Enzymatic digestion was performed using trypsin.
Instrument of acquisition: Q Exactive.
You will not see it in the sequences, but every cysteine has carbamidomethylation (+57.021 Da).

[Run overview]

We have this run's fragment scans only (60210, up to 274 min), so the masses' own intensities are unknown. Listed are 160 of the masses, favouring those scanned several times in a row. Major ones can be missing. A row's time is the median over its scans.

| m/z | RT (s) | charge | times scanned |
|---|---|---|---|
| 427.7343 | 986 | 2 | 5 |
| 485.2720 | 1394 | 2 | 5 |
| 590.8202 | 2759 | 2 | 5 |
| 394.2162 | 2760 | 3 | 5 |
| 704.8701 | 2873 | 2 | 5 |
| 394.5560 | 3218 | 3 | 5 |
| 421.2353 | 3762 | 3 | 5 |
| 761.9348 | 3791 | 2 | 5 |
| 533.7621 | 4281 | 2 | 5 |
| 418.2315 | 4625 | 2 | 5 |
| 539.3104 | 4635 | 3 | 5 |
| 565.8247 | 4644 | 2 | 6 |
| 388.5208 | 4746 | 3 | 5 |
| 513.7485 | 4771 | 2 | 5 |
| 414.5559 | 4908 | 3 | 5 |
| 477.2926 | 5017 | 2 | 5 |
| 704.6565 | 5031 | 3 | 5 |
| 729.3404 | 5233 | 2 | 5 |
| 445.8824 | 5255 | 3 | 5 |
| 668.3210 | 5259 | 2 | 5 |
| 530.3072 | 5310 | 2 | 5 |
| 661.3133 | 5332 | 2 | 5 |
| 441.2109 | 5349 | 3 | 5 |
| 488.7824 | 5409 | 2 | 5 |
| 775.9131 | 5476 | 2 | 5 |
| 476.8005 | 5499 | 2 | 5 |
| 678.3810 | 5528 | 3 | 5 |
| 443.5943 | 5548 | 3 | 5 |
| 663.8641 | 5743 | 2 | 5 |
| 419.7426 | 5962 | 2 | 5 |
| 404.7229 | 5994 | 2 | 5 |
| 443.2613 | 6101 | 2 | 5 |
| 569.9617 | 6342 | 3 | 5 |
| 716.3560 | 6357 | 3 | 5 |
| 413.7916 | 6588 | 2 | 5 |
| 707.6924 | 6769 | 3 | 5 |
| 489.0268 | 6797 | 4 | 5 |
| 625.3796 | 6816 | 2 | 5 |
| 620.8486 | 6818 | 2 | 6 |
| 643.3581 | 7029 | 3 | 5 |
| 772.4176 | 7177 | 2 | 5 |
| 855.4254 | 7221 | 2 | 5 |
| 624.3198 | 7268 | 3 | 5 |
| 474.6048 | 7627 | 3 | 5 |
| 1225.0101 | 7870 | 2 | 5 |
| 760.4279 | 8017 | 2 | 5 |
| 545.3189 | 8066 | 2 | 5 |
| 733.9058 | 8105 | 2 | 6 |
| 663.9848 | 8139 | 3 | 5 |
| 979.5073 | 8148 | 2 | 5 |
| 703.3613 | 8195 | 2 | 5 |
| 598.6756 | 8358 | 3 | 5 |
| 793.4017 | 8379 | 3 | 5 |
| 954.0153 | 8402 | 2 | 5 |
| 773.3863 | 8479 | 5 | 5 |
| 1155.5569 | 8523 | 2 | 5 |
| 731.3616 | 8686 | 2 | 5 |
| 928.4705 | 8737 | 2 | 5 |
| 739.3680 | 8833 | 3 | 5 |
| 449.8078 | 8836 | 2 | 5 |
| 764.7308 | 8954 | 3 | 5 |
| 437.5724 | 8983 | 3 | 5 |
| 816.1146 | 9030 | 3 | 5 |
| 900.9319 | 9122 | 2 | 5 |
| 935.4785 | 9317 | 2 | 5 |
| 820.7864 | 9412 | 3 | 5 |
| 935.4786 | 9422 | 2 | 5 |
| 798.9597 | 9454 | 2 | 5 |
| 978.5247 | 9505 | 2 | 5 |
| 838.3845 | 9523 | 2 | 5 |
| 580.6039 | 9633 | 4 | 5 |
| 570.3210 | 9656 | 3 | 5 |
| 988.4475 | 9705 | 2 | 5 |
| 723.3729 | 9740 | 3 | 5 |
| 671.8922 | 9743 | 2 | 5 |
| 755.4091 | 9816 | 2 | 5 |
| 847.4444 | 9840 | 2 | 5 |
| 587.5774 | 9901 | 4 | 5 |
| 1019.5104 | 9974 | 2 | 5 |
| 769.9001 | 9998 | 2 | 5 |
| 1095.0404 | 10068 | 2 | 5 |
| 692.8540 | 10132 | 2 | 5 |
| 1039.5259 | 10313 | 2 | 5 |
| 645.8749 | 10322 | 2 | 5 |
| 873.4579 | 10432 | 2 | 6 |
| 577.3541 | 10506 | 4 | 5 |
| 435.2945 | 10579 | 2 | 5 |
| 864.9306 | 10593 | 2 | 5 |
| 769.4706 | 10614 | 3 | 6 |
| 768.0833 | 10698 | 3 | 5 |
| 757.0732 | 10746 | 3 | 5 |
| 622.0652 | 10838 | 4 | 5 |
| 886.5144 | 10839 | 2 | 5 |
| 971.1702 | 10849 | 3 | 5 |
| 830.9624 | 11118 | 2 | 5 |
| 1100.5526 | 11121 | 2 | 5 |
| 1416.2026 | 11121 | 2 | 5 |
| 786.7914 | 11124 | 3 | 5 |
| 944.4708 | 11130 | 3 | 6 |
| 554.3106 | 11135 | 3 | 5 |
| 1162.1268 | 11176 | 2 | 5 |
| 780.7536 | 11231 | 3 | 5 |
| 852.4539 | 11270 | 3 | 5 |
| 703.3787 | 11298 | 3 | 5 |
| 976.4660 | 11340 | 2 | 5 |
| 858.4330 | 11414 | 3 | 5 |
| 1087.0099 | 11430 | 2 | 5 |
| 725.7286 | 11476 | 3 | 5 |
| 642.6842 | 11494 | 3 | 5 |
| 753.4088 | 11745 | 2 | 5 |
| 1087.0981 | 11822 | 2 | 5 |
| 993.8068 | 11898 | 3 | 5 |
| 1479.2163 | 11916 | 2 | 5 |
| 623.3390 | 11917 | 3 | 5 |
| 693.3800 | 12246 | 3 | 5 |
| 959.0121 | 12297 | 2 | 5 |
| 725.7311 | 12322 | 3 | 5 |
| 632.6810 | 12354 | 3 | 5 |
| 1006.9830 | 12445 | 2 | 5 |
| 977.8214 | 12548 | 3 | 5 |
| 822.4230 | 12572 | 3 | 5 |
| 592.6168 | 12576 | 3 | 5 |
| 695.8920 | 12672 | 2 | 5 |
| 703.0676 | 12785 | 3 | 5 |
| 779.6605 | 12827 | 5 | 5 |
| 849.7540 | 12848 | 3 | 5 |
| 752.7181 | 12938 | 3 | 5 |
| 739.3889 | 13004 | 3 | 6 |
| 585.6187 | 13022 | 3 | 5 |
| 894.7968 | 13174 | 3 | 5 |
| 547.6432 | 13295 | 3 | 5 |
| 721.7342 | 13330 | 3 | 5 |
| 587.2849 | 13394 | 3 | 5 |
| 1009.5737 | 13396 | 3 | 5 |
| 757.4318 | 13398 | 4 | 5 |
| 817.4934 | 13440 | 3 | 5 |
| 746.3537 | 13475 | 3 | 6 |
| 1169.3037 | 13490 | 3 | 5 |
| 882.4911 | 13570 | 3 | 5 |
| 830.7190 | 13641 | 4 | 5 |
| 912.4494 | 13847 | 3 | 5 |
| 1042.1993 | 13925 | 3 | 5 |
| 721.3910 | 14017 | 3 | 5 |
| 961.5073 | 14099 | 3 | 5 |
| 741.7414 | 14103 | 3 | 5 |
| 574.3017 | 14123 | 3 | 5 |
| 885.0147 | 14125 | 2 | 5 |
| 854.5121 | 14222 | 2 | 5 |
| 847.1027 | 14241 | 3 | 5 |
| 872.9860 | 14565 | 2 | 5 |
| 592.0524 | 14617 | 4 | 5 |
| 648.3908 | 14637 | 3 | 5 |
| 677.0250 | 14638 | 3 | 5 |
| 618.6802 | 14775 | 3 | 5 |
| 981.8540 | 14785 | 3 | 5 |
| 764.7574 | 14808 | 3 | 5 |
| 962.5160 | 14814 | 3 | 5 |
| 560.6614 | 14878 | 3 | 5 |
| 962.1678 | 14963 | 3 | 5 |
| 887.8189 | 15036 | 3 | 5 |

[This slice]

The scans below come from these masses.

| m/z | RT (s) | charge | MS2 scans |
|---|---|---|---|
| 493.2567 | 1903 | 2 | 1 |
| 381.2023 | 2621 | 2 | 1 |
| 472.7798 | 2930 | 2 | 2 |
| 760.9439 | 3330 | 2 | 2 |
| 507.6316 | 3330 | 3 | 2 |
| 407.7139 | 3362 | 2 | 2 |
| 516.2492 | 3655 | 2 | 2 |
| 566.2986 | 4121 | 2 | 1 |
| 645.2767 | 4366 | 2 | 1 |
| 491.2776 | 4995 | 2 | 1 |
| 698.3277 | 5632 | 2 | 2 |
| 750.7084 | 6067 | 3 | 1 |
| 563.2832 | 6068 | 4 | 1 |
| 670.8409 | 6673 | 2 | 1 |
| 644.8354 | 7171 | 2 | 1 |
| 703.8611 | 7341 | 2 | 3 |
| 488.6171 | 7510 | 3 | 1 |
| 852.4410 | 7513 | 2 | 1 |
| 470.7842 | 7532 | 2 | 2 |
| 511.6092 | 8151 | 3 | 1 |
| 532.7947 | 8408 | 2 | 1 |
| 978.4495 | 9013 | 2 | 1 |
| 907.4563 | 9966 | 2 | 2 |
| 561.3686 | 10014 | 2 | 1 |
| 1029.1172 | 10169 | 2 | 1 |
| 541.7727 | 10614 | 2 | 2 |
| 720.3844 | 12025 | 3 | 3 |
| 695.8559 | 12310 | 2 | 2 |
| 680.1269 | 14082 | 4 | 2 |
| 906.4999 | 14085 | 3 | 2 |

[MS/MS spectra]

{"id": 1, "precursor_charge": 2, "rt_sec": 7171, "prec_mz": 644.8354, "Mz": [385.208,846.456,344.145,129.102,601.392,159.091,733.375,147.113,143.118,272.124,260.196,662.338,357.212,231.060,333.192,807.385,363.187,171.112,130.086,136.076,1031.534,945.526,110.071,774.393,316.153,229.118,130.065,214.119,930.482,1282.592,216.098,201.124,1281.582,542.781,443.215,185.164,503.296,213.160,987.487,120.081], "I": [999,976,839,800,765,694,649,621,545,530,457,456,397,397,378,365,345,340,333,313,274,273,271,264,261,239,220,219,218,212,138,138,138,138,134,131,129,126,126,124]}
Match: DDLVLAGLESEK (near certain)
Assignments:
mz,ion
846.456,y8
344.145,b3
129.102,y1-H2O
733.375,y7
147.113,y1
662.338,y6
231.060,b2
363.187,y3
130.086,y1-NH3
945.526,y9
316.153,a3
443.215,b4

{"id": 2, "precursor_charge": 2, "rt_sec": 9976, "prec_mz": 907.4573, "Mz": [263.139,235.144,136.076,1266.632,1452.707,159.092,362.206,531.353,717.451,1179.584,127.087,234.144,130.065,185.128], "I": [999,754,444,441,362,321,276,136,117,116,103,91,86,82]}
Match: YVVWSSDMESVALLSK (very likely)
Assignments:
mz,ion
263.139,b2
235.144,a2
136.076,imm(Y)
1266.632,y12
1452.707,y13
159.092,imm(W)
362.206,b3
531.353,y5
717.451,y7
1179.584,y11
234.144,y2
185.128,internal AL

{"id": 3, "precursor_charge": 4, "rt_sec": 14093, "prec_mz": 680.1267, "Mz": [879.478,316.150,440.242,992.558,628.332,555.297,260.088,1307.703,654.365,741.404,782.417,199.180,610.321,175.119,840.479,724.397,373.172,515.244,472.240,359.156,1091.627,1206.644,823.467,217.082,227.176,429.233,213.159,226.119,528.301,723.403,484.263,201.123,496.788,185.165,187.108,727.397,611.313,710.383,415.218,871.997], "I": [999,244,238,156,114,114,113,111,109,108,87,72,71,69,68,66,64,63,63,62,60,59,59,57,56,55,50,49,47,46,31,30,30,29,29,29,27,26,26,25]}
Match: LTANDVLVISGDLVTDVLPGAVAATHR (very likely)
Assignments:
mz,ion
879.478,y9
316.150,internal VTD
440.242,y9(2+)
992.558,y10
555.297,y5
260.088,internal SGD
1307.703,y13
654.365,y6
782.417,y8
175.119,y1
373.172,internal ISGD
515.244,b5
1091.627,y11
1206.644,y12
217.082,internal TD
429.233,internal DLVT
213.159,internal VL
226.119,internal PGA
484.263,y4
201.123,internal IS
496.788,y10(2+)
185.165,internal VL-CO
727.397,b7
415.218,internal VTDV

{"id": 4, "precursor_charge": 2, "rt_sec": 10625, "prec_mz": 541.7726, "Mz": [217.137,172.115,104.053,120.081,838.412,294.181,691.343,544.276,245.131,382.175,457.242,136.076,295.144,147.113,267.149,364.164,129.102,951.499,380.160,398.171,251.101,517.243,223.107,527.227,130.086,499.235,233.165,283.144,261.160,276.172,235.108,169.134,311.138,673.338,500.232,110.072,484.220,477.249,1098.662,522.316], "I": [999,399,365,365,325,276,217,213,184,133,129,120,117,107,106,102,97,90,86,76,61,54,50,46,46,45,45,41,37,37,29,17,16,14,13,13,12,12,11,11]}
Match: MLFFSYFK (near certain)
Assignments:
mz,ion
217.137,a2
104.053,imm(M)
120.081,imm(F)
838.412,y6
294.181,y2
691.343,y5
544.276,y4
245.131,b2
382.175,internal FFS
457.242,y3
136.076,imm(Y)
295.144,internal FF
147.113,y1
267.149,internal FF-CO
364.164,internal FFS-H2O
129.102,y1-H2O
951.499,y7
380.160,internal FSY-H2O
398.171,internal FSY
251.101,internal SY
223.107,internal SY-CO
130.086,y1-NH3
233.165,internal LF-CO
283.144,internal YF-CO
261.160,internal LF
276.172,y2-H2O
235.108,internal FS
311.138,internal YF
673.338,y5-H2O

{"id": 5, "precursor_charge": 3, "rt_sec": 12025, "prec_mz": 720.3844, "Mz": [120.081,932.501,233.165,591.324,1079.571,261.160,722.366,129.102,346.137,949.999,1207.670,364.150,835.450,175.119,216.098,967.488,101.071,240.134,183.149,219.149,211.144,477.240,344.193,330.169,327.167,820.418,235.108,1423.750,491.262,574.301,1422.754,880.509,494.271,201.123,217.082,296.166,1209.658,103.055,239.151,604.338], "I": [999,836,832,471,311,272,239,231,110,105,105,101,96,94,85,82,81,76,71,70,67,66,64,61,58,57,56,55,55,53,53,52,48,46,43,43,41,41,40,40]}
Match: FIFSEISQKFPIMPFTAR (near certain)
Assignments:
mz,ion
120.081,imm(F)
932.501,y8
233.165,a2
591.324,y5
1079.571,y9
261.160,b2
722.366,y6
346.137,internal FSE-H2O
949.999,y16(2+)
1207.670,y10
364.150,internal FSE
835.450,y7
175.119,y1
216.098,internal SQ
101.071,imm(Q)
183.149,internal PI-CO
211.144,internal PI
344.193,internal SQK
235.108,internal FS
1423.750,y12 13C
491.262,internal SQKF
574.301,y5-NH3
1422.754,y12
494.271,y4
201.123,internal IS
217.082,internal SE
296.166,y5(2+)
604.338,y10(2+)

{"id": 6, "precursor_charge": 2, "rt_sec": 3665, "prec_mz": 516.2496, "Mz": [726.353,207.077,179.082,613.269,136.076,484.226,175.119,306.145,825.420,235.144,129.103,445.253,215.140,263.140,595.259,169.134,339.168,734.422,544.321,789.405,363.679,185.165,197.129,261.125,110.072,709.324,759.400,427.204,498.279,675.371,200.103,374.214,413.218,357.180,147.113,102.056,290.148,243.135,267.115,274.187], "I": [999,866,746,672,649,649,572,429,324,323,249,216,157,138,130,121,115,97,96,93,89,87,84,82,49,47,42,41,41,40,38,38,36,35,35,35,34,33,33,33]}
Match: (carb)-YVLEGHDR (very likely)
Assignments:
mz,ion
726.353,y6
207.077,b1
179.082,a1
613.269,y5
136.076,imm(Y)
484.226,y4
175.119,y1
306.145,b2
825.420,y7
215.140,internal LE-CO
595.259,y5-H2O
363.679,y6(2+)
110.072,imm(H)
709.324,y6-NH3
427.204,y3
413.218,y7(2+)
102.056,imm(E)
290.148,y2
243.135,internal LE

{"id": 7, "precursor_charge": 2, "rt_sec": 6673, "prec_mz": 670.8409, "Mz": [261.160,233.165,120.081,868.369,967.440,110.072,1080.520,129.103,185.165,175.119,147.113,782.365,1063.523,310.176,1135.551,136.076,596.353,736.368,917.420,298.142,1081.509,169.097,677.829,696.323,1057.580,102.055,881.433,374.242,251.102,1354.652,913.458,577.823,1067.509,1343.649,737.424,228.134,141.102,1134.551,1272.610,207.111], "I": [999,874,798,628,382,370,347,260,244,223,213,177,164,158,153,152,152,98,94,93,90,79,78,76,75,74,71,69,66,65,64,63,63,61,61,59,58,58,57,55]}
Match: LFLVGDEQEYK (near certain)
Assignments:
mz,ion
261.160,b2
233.165,a2
120.081,imm(F)
868.369,y7
967.440,y8
1080.520,y9
129.103,y1-H2O
147.113,y1
310.176,y2
136.076,imm(Y)
696.323,y5
102.055,imm(E)
374.242,b3

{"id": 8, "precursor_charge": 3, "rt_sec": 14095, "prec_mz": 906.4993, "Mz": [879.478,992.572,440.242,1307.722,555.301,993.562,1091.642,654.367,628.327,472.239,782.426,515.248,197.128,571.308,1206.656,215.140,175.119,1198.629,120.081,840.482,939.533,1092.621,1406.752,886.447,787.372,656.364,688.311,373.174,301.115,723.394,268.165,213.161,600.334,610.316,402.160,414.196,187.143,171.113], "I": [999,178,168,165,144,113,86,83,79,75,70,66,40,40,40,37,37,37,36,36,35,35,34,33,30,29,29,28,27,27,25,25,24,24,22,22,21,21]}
The same neutral mass as scan 3, in a different charge state and at about the same time. Recurring here: scan 3's y6, y8, y9, y9(2+), y10, y11, y12 and y13.
Match: LTANDVLVISGDLVTDVLPGAVAATHR (very likely)
Assignments:
mz,ion
879.478,y9
992.572,y10
440.242,y9(2+)
1307.722,y13
555.301,y5
1091.642,y11
654.367,y6
782.426,y8
515.248,b5
197.128,b2-H2O
1206.656,y12
215.140,b2
175.119,y1
1198.629,b12
939.533,b9
1406.752,y14
373.174,internal ISGD
301.115,internal AND
268.165,b3-H2O
213.161,internal VL
402.160,internal TAND
187.143,a2
171.113,internal AV

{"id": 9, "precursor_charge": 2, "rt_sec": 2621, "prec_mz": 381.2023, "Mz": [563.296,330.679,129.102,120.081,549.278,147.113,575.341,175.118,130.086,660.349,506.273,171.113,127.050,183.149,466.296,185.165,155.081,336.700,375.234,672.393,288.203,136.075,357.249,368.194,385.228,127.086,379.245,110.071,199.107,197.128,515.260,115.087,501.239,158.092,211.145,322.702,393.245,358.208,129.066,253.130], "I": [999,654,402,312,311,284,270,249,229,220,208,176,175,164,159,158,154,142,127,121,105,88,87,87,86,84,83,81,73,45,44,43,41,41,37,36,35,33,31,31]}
Match: TPGMSLR (near certain)
Assignments:
mz,ion
563.296,y5
330.679,y6(2+)
175.118,y1
660.349,y6
506.273,y4
171.113,a2
155.081,internal PG
375.234,y3
288.203,y2
127.086,internal PG-CO
199.107,b2
158.092,y1-NH3
358.208,y3-NH3

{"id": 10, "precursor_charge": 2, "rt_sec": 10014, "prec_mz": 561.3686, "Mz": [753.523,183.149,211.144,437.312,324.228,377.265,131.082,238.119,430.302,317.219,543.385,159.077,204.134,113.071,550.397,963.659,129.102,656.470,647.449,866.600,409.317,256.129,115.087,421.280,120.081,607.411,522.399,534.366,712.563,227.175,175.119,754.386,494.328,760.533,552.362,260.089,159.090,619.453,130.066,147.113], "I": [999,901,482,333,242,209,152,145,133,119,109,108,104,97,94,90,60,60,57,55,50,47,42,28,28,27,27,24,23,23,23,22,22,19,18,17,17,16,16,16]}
Match: GTPLPLILLGK (near certain)
Assignments:
mz,ion
753.523,y7
183.149,internal PL-CO
211.144,internal PL
437.312,internal LPLI
324.228,internal LPL
377.265,y7(2+)
131.082,a2
238.119,b3-H2O
430.302,y4
317.219,y3
543.385,y5
159.077,b2
204.134,y2
550.397,internal PLILL
963.659,y9
129.102,y1-H2O
656.470,y6
647.449,internal PLPLIL
866.600,y8
256.129,b3
421.280,internal PLPL
534.366,internal PLPLI
227.175,internal LI
552.362,precursor-H2O(2+)
147.113,y1

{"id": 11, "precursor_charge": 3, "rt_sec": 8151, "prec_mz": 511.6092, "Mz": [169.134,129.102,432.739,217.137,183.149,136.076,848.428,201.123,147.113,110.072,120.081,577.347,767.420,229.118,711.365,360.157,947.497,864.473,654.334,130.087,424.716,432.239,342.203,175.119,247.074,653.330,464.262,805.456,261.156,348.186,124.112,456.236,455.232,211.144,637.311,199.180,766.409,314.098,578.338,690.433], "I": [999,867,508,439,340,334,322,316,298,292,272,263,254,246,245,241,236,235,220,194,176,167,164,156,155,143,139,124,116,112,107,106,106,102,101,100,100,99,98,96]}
Match: LMDLIVHSLYSNK (near certain)
Assignments:
mz,ion
129.102,y1-H2O
217.137,a2
136.076,imm(Y)
848.428,y7
147.113,y1
110.072,imm(H)
711.365,y6
360.157,b3
947.497,y8
130.087,y1-NH3
424.716,y7(2+)
342.203,internal DLI
261.156,y2
348.186,y3
455.232,b4-H2O
578.338,y10-H2O(2+)

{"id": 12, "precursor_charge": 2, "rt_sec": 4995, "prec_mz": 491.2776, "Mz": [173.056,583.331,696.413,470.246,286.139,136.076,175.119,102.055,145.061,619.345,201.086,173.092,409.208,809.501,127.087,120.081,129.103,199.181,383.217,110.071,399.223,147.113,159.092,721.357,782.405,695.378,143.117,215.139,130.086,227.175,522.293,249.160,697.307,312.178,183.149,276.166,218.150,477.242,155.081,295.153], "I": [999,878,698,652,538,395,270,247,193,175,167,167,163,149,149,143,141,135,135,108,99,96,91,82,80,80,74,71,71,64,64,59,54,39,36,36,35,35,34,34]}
Match: (carb)-EILLSAHR (very likely)
Assignments:
mz,ion
173.056,b1
583.331,y5
696.413,y6
470.246,y4
286.139,b2
175.119,y1
102.055,imm(E)
145.061,a1
809.501,y7
199.181,internal IL-CO
383.217,y3
110.071,imm(H)
399.223,b3
227.175,internal IL
312.178,y2
295.153,y2-NH3

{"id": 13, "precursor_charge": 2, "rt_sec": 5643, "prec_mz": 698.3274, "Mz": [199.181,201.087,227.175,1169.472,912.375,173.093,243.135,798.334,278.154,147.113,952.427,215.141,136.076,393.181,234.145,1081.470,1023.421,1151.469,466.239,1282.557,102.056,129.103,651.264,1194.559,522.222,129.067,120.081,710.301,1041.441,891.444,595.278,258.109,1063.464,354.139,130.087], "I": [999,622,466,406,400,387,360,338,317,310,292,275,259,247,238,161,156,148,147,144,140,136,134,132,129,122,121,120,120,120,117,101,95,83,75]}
Match: LLEQNFEEDMK (near certain)
Assignments:
mz,ion
199.181,a2
227.175,b2
1169.472,y9
912.375,y7
243.135,internal LE
798.334,y6
278.154,y2
147.113,y1
215.141,internal LE-CO
393.181,y3
1023.421,y8-NH3
1151.469,y9-H2O
1282.557,y10
102.056,imm(E)
129.103,y1-H2O
651.264,y5
522.222,y4
120.081,imm(F)
258.109,internal EQ
130.087,y1-NH3

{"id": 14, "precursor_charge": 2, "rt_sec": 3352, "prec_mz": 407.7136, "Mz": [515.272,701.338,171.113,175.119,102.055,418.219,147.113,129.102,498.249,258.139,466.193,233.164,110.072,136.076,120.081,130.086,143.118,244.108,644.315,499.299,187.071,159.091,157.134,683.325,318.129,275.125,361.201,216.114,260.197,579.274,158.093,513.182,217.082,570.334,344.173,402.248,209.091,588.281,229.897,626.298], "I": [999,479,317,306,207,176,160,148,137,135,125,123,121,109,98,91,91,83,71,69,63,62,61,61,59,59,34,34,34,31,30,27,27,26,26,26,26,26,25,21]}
Match: LGEPGWR (near certain)
Assignments:
mz,ion
515.272,y4
701.338,y6
171.113,b2
175.119,y1
102.055,imm(E)
418.219,y3
498.249,y4-NH3
258.139,y4(2+)
143.118,a2
244.108,internal GW
644.315,y5
187.071,internal GE
159.091,imm(W)
683.325,y6-H2O
361.201,y2
216.114,internal GW-CO
158.093,y1-NH3
344.173,y2-NH3
626.298,y5-H2O

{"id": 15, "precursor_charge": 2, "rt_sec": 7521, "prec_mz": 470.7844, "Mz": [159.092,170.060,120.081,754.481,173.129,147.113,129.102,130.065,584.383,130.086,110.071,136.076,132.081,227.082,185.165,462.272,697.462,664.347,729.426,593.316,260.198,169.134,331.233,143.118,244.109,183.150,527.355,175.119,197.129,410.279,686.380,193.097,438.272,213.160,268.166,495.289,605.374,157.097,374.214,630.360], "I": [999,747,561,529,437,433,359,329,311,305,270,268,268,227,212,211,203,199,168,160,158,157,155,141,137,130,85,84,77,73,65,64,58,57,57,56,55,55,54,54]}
Match: WGLGPVALK (near certain)
Assignments:
mz,ion
159.092,imm(W)
754.481,y8
147.113,y1
129.102,y1-H2O
584.383,y6
130.086,y1-NH3
462.272,precursor-NH3(2+)
697.462,y7
260.198,y2
331.233,y3
244.109,b2
527.355,y5
268.166,internal LGP

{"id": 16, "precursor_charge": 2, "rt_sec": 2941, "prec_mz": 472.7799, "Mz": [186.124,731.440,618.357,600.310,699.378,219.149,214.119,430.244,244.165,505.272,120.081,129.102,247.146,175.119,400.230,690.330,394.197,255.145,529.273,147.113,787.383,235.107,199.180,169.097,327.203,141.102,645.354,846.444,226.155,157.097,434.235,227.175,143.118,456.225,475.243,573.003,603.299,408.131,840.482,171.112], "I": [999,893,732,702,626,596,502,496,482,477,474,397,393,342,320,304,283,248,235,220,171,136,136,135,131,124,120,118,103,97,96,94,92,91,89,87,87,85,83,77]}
Match: NVIIASATR (near certain)
Assignments:
mz,ion
186.124,a2
731.440,y7
618.357,y6
214.119,b2
505.272,y5
175.119,y1
327.203,b3
434.235,y4
Another precursor seems to contribute: VFVAEGAPR, charge 2, m/z 473.26; its peaks: b2 247.146, y4 400.230, y5 529.273, y6 600.310, y7 699.378, y8 846.444

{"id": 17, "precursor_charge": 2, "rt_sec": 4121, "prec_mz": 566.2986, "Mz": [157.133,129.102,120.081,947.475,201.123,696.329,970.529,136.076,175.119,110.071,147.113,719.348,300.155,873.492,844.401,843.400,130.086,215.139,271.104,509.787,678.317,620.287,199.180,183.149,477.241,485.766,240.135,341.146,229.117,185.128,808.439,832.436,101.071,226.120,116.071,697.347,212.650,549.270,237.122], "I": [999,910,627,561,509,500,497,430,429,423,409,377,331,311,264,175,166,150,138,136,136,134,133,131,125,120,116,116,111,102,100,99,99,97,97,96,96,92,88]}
Match: AIDLVDESAAK (near certain)
Assignments:
mz,ion
157.133,a2
129.102,y1-H2O
947.475,y9
201.123,y2-NH3
147.113,y1
719.348,y7
300.155,b3
843.400,b8
130.086,y1-NH3
620.287,y6
185.128,b2
832.436,y8

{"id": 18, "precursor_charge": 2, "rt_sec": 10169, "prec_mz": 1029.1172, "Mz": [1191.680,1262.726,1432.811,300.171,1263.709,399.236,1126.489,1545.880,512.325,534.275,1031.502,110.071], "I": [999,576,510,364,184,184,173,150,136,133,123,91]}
Match: WLVLIGIAPGAPERPQLVK (very likely)
Assignments:
mz,ion
1191.680,y11
1262.726,y12
1432.811,y14
300.171,b2
399.236,b3
512.325,b4

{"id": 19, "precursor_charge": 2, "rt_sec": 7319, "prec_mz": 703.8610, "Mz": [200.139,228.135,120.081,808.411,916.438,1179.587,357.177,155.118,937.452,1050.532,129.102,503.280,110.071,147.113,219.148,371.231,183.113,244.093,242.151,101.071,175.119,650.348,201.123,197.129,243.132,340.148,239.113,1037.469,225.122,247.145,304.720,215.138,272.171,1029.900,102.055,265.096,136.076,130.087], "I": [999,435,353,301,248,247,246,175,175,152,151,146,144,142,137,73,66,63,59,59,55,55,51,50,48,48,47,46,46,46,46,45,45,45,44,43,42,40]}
Match: NIELEGTFDQIK (near certain)
Assignments:
mz,ion
200.139,a2
228.135,b2
120.081,imm(F)
808.411,y7
1179.587,y10
357.177,b3
937.452,y8
1050.532,y9
129.102,y1-H2O
503.280,y4
147.113,y1
371.231,y3-NH3
244.093,internal DQ
242.151,internal QI
101.071,imm(Q)
650.348,y5
243.132,internal IE
340.148,b3-NH3
225.122,internal IE-H2O
215.138,internal IE-CO
102.055,imm(E)
130.087,y1-NH3

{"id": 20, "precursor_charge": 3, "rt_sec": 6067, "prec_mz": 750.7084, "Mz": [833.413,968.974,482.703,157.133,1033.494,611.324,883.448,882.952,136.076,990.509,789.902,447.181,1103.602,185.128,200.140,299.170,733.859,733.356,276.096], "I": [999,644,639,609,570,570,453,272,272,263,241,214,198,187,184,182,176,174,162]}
Match: ALEGDVSLEDLNEGVRPGHSR (very likely)
Assignments:
mz,ion
833.413,y15(2+)
968.974,y18(2+)
157.133,a2
1033.494,y19(2+)
611.324,y11(2+)
883.448,y16(2+) 13C
882.952,y16(2+)
789.902,y14(2+)
185.128,b2
733.859,y13(2+) 13C
733.356,y13(2+)

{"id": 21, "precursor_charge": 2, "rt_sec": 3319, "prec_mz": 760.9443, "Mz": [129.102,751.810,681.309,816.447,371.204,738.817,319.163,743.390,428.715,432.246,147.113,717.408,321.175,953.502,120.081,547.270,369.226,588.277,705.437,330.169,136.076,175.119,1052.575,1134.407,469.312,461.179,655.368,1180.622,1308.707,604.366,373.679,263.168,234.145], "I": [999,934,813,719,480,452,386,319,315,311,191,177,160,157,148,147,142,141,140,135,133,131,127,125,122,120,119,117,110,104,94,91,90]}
Match: VLKQVHPDIGISSK (near certain)
Assignments:
mz,ion
129.102,y1-H2O
816.447,y8
147.113,y1
321.175,y3
953.502,y9
705.437,b6
1052.575,y10
469.312,b4
1180.622,y11
1308.707,y12
604.366,y6
234.145,y2

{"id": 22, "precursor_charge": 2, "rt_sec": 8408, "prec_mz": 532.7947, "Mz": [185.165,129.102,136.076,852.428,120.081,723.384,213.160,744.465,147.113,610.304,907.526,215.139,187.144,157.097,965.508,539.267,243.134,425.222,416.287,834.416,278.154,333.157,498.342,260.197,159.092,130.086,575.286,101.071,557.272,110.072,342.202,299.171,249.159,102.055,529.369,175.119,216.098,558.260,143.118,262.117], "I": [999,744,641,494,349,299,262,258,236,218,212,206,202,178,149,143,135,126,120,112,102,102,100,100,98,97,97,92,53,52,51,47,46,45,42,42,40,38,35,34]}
Match: VLELANFMK (near certain)
Assignments:
mz,ion
185.165,a2
129.102,y1-H2O
852.428,y7
120.081,imm(F)
723.384,y6
213.160,b2
147.113,y1
610.304,y5
215.139,internal LE-CO
965.508,y8
539.267,y4
243.134,internal LE
425.222,y3
834.416,y7-H2O
278.154,y2
333.157,internal ANF
130.086,y1-NH3
342.202,b3
299.171,internal LAN
102.055,imm(E)
262.117,internal NF

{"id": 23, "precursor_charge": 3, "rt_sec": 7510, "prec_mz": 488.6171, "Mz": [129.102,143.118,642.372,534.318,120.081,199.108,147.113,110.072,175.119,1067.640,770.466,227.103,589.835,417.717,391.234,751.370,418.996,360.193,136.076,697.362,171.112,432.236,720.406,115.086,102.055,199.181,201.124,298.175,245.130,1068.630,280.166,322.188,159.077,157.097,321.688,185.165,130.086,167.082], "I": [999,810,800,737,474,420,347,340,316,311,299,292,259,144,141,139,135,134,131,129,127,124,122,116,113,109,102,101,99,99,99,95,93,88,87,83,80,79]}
Match: GLPEPSLKPIWAR (near certain)
Assignments:
mz,ion
143.118,a2
642.372,y5
534.318,y9(2+)
199.108,internal PE-CO
175.119,y1
1067.640,y9
770.466,y6
227.103,internal PE
589.835,y10-H2O(2+)
171.112,b2
432.236,y3
102.055,imm(E)
201.124,internal SL
298.175,internal PSL
280.166,internal PSL-H2O
321.688,y5(2+)

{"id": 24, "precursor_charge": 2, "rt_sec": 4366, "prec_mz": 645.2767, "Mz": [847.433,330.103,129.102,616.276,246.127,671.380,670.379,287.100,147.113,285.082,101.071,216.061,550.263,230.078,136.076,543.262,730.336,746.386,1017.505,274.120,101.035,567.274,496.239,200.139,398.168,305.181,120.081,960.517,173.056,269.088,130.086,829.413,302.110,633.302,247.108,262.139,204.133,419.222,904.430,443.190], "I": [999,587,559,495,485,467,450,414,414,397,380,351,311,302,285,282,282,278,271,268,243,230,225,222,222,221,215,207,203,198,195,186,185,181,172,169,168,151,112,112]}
Match: GCQDVYASFDK (near certain)
Assignments:
mz,ion
129.102,y1-H2O
147.113,y1
101.071,imm(Q)
136.076,imm(Y)
730.336,y6
567.274,y5
496.239,y4
120.081,imm(F)
130.086,y1-NH3
829.413,y7
262.139,y2

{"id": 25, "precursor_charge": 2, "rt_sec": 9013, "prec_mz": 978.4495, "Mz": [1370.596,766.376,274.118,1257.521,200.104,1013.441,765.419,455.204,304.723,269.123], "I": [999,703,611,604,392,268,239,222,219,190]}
Match: AQSWILEDSCPDYMIK (very likely)
Assignments:
mz,ion
1370.596,y11
766.376,y6
274.118,internal SW
1257.521,y10
200.104,b2
1013.441,y8
455.204,b4-H2O
269.123,b3-H2O

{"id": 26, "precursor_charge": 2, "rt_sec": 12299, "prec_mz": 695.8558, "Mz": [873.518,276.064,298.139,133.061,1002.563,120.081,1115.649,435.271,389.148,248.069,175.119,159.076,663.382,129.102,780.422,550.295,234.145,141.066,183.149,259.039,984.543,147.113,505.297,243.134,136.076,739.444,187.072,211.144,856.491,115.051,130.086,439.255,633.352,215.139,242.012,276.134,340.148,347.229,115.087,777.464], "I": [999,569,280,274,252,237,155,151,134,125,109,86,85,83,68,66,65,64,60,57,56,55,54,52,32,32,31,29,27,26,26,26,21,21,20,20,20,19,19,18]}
Match: DCLEPLLDFLR (near certain)
Assignments:
mz,ion
873.518,y7
276.064,b2
1002.563,y8
120.081,imm(F)
1115.649,y9
435.271,y3
389.148,b3
248.069,a2
175.119,y1
663.382,y5
550.295,y4
183.149,internal PL-CO
984.543,y8-H2O
243.134,internal LE
211.144,internal PL
856.491,y7-NH3
439.255,internal PLLD
215.139,internal LE-CO

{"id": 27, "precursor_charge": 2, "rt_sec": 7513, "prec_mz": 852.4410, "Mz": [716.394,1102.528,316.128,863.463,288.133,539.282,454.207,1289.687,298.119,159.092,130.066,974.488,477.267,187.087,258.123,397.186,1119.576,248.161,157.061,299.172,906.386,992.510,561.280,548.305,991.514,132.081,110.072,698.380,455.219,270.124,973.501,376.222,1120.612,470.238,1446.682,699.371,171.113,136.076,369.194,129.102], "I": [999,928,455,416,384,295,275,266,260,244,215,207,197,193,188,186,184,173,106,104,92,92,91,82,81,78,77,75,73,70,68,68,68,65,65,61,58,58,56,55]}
Match: EWVGLQQFPAATQTK (near certain)
Assignments:
mz,ion
716.394,y7
316.128,b2
863.463,y8
288.133,a2
454.207,b4-H2O
1289.687,y12
298.119,b2-H2O
159.092,imm(W)
974.488,y9-NH3
477.267,y4
397.186,b3-H2O
1119.576,y10
248.161,y2
299.172,internal GLQ
992.510,y9 13C
548.305,y5
991.514,y9
698.380,y7-H2O
973.501,y9-H2O
376.222,y3
699.371,y7-NH3
171.113,internal GL
129.102,y1-H2O

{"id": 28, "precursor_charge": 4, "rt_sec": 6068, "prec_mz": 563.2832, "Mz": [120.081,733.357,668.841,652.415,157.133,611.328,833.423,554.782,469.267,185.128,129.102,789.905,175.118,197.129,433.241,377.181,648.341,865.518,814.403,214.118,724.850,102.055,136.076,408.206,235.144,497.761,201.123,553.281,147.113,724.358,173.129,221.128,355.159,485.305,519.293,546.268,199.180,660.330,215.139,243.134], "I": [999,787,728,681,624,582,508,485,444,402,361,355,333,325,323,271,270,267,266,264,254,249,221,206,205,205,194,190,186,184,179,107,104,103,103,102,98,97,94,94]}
Same neutral mass as scan 20, in a different charge state and at about the same time. Shared peaks include scan 20's b2, y11(2+), y13(2+), y14(2+) and y15(2+).
Match: ALEGDVSLEDLNEGVRPGHSR (near certain)
Assignments:
mz,ion
733.357,y13(2+)
668.841,y12(2+)
157.133,a2
611.328,y11(2+)
833.423,y15(2+)
554.782,y10(2+)
185.128,b2
789.905,y14(2+)
175.118,y1
433.241,y8(2+)
724.850,y13-NH3(2+)
102.055,imm(E)
497.761,y9(2+)
201.123,internal SL
553.281,y5
724.358,y13-H2O(2+)
173.129,internal SL-CO
546.268,y10-NH3(2+)
660.330,y12-NH3(2+)
215.139,internal LE-CO
243.134,internal LE

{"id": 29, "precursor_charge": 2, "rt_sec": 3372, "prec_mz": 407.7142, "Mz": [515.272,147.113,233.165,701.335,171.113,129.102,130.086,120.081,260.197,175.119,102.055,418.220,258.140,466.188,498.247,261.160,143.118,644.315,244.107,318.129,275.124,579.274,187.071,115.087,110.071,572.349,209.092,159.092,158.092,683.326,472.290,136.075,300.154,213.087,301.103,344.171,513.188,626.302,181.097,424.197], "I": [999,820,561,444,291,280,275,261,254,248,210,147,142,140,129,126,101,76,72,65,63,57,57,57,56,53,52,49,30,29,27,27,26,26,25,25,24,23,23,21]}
The same precursor as scan 14 and at about the same time. Shared peaks include scan 14's b2, y1, y3, y4, y4(2+), y5 and y6.
Match: LGEPGWR (near certain)
Assignments:
mz,ion
515.272,y4
701.335,y6
171.113,b2
175.119,y1
102.055,imm(E)
418.220,y3
258.140,y4(2+)
498.247,y4-NH3
143.118,a2
644.315,y5
244.107,internal GW
187.071,internal GE
159.092,imm(W)
158.092,y1-NH3
683.326,y6-H2O
300.154,b3
344.171,y2-NH3
626.302,y5-H2O

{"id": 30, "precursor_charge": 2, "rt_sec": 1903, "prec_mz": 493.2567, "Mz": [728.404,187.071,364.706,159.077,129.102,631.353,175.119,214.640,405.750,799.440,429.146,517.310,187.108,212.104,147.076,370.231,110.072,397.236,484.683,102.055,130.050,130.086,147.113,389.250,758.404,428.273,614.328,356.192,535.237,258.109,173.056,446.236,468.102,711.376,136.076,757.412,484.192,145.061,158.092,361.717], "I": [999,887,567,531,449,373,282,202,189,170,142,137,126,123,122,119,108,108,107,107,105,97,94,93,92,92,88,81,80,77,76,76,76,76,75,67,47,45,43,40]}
Match: DAAPNQTLR (near certain)
Assignments:
mz,ion
728.404,y6
187.071,b2
364.706,y6(2+)
159.077,a2
631.353,y5
175.119,y1
799.440,y7
517.310,y4
212.104,internal PN
389.250,y3
614.328,y5-NH3
356.192,y6-NH3(2+)
258.109,b3
711.376,y6-NH3
158.092,y1-NH3

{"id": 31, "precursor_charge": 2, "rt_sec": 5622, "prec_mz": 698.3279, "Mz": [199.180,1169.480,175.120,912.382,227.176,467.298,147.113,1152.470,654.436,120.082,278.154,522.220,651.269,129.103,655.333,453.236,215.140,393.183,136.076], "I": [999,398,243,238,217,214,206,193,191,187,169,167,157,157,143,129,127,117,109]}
Same precursor as scan 13 and at about the same time. Recurring here: that scan's b2, y1, y2, y3, y4, y5, y7 and y9.
Match: LLEQNFEEDMK (near certain)
Assignments:
mz,ion
199.180,a2
1169.480,y9
912.382,y7
227.176,b2
147.113,y1
1152.470,y9-NH3
120.082,imm(F)
278.154,y2
522.220,y4
651.269,y5
129.103,y1-H2O
393.183,y3

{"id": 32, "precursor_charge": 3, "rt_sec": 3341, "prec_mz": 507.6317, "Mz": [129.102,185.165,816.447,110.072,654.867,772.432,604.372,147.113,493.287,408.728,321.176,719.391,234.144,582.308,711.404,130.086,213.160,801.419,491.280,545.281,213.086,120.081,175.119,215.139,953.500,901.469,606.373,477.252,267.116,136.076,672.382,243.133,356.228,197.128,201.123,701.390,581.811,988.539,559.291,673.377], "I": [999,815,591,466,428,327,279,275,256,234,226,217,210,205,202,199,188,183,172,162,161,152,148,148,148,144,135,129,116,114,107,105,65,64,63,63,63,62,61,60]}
The same neutral mass as scan 21, at another charge and at about the same time. The peaks in common include that scan's y1, y2, y3, y6, y8 and y9.
Match: VLKQVHPDIGISSK (near certain)
Assignments:
mz,ion
129.102,y1-H2O
185.165,a2
816.447,y8
110.072,imm(H)
654.867,y12(2+)
604.372,y6
147.113,y1
493.287,internal KQVH
408.728,y8(2+)
321.176,y3
719.391,y7
234.144,y2
582.308,y11-NH3(2+)
711.404,y13(2+)
130.086,y1-NH3
213.160,b2
491.280,y5
213.086,internal PD
953.500,y9
477.252,y9(2+)
356.228,internal KQV
201.123,internal IS
701.390,y7-H2O
581.811,y11-H2O(2+)

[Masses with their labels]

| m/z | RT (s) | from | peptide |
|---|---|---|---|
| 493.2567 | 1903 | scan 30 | DAAPNQTLR |
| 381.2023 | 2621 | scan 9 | TPGMSLR |
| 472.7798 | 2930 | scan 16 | NVIIASATR |
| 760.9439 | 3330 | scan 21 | VLKQVHPDIGISSK |
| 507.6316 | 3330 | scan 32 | VLKQVHPDIGISSK |
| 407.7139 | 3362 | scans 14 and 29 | LGEPGWR |
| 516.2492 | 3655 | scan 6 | (carb)-YVLEGHDR |
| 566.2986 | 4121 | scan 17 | AIDLVDESAAK |
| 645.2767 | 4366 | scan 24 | GCQDVYASFDK |
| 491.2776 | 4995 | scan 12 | (carb)-EILLSAHR |
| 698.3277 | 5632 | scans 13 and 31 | LLEQNFEEDMK |
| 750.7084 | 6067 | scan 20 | ALEGDVSLEDLNEGVRPGHSR |
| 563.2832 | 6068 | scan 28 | ALEGDVSLEDLNEGVRPGHSR |
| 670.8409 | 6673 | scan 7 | LFLVGDEQEYK |
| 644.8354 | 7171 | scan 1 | DDLVLAGLESEK |
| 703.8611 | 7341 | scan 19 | NIELEGTFDQIK |
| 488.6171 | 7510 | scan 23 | GLPEPSLKPIWAR |
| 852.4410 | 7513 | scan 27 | EWVGLQQFPAATQTK |
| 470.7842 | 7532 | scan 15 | WGLGPVALK |
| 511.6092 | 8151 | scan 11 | LMDLIVHSLYSNK |
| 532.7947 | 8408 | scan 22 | VLELANFMK |
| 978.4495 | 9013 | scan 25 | AQSWILEDSCPDYMIK |
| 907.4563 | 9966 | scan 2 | YVVWSSDMESVALLSK |
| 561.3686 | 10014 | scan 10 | GTPLPLILLGK |
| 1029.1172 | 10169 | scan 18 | WLVLIGIAPGAPERPQLVK |
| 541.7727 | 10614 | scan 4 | MLFFSYFK |
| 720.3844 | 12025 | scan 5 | FIFSEISQKFPIMPFTAR |
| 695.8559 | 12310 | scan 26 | DCLEPLLDFLR |
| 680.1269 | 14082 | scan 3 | LTANDVLVISGDLVTDVLPGAVAATHR |
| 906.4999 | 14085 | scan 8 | LTANDVLVISGDLVTDVLPGAVAATHR |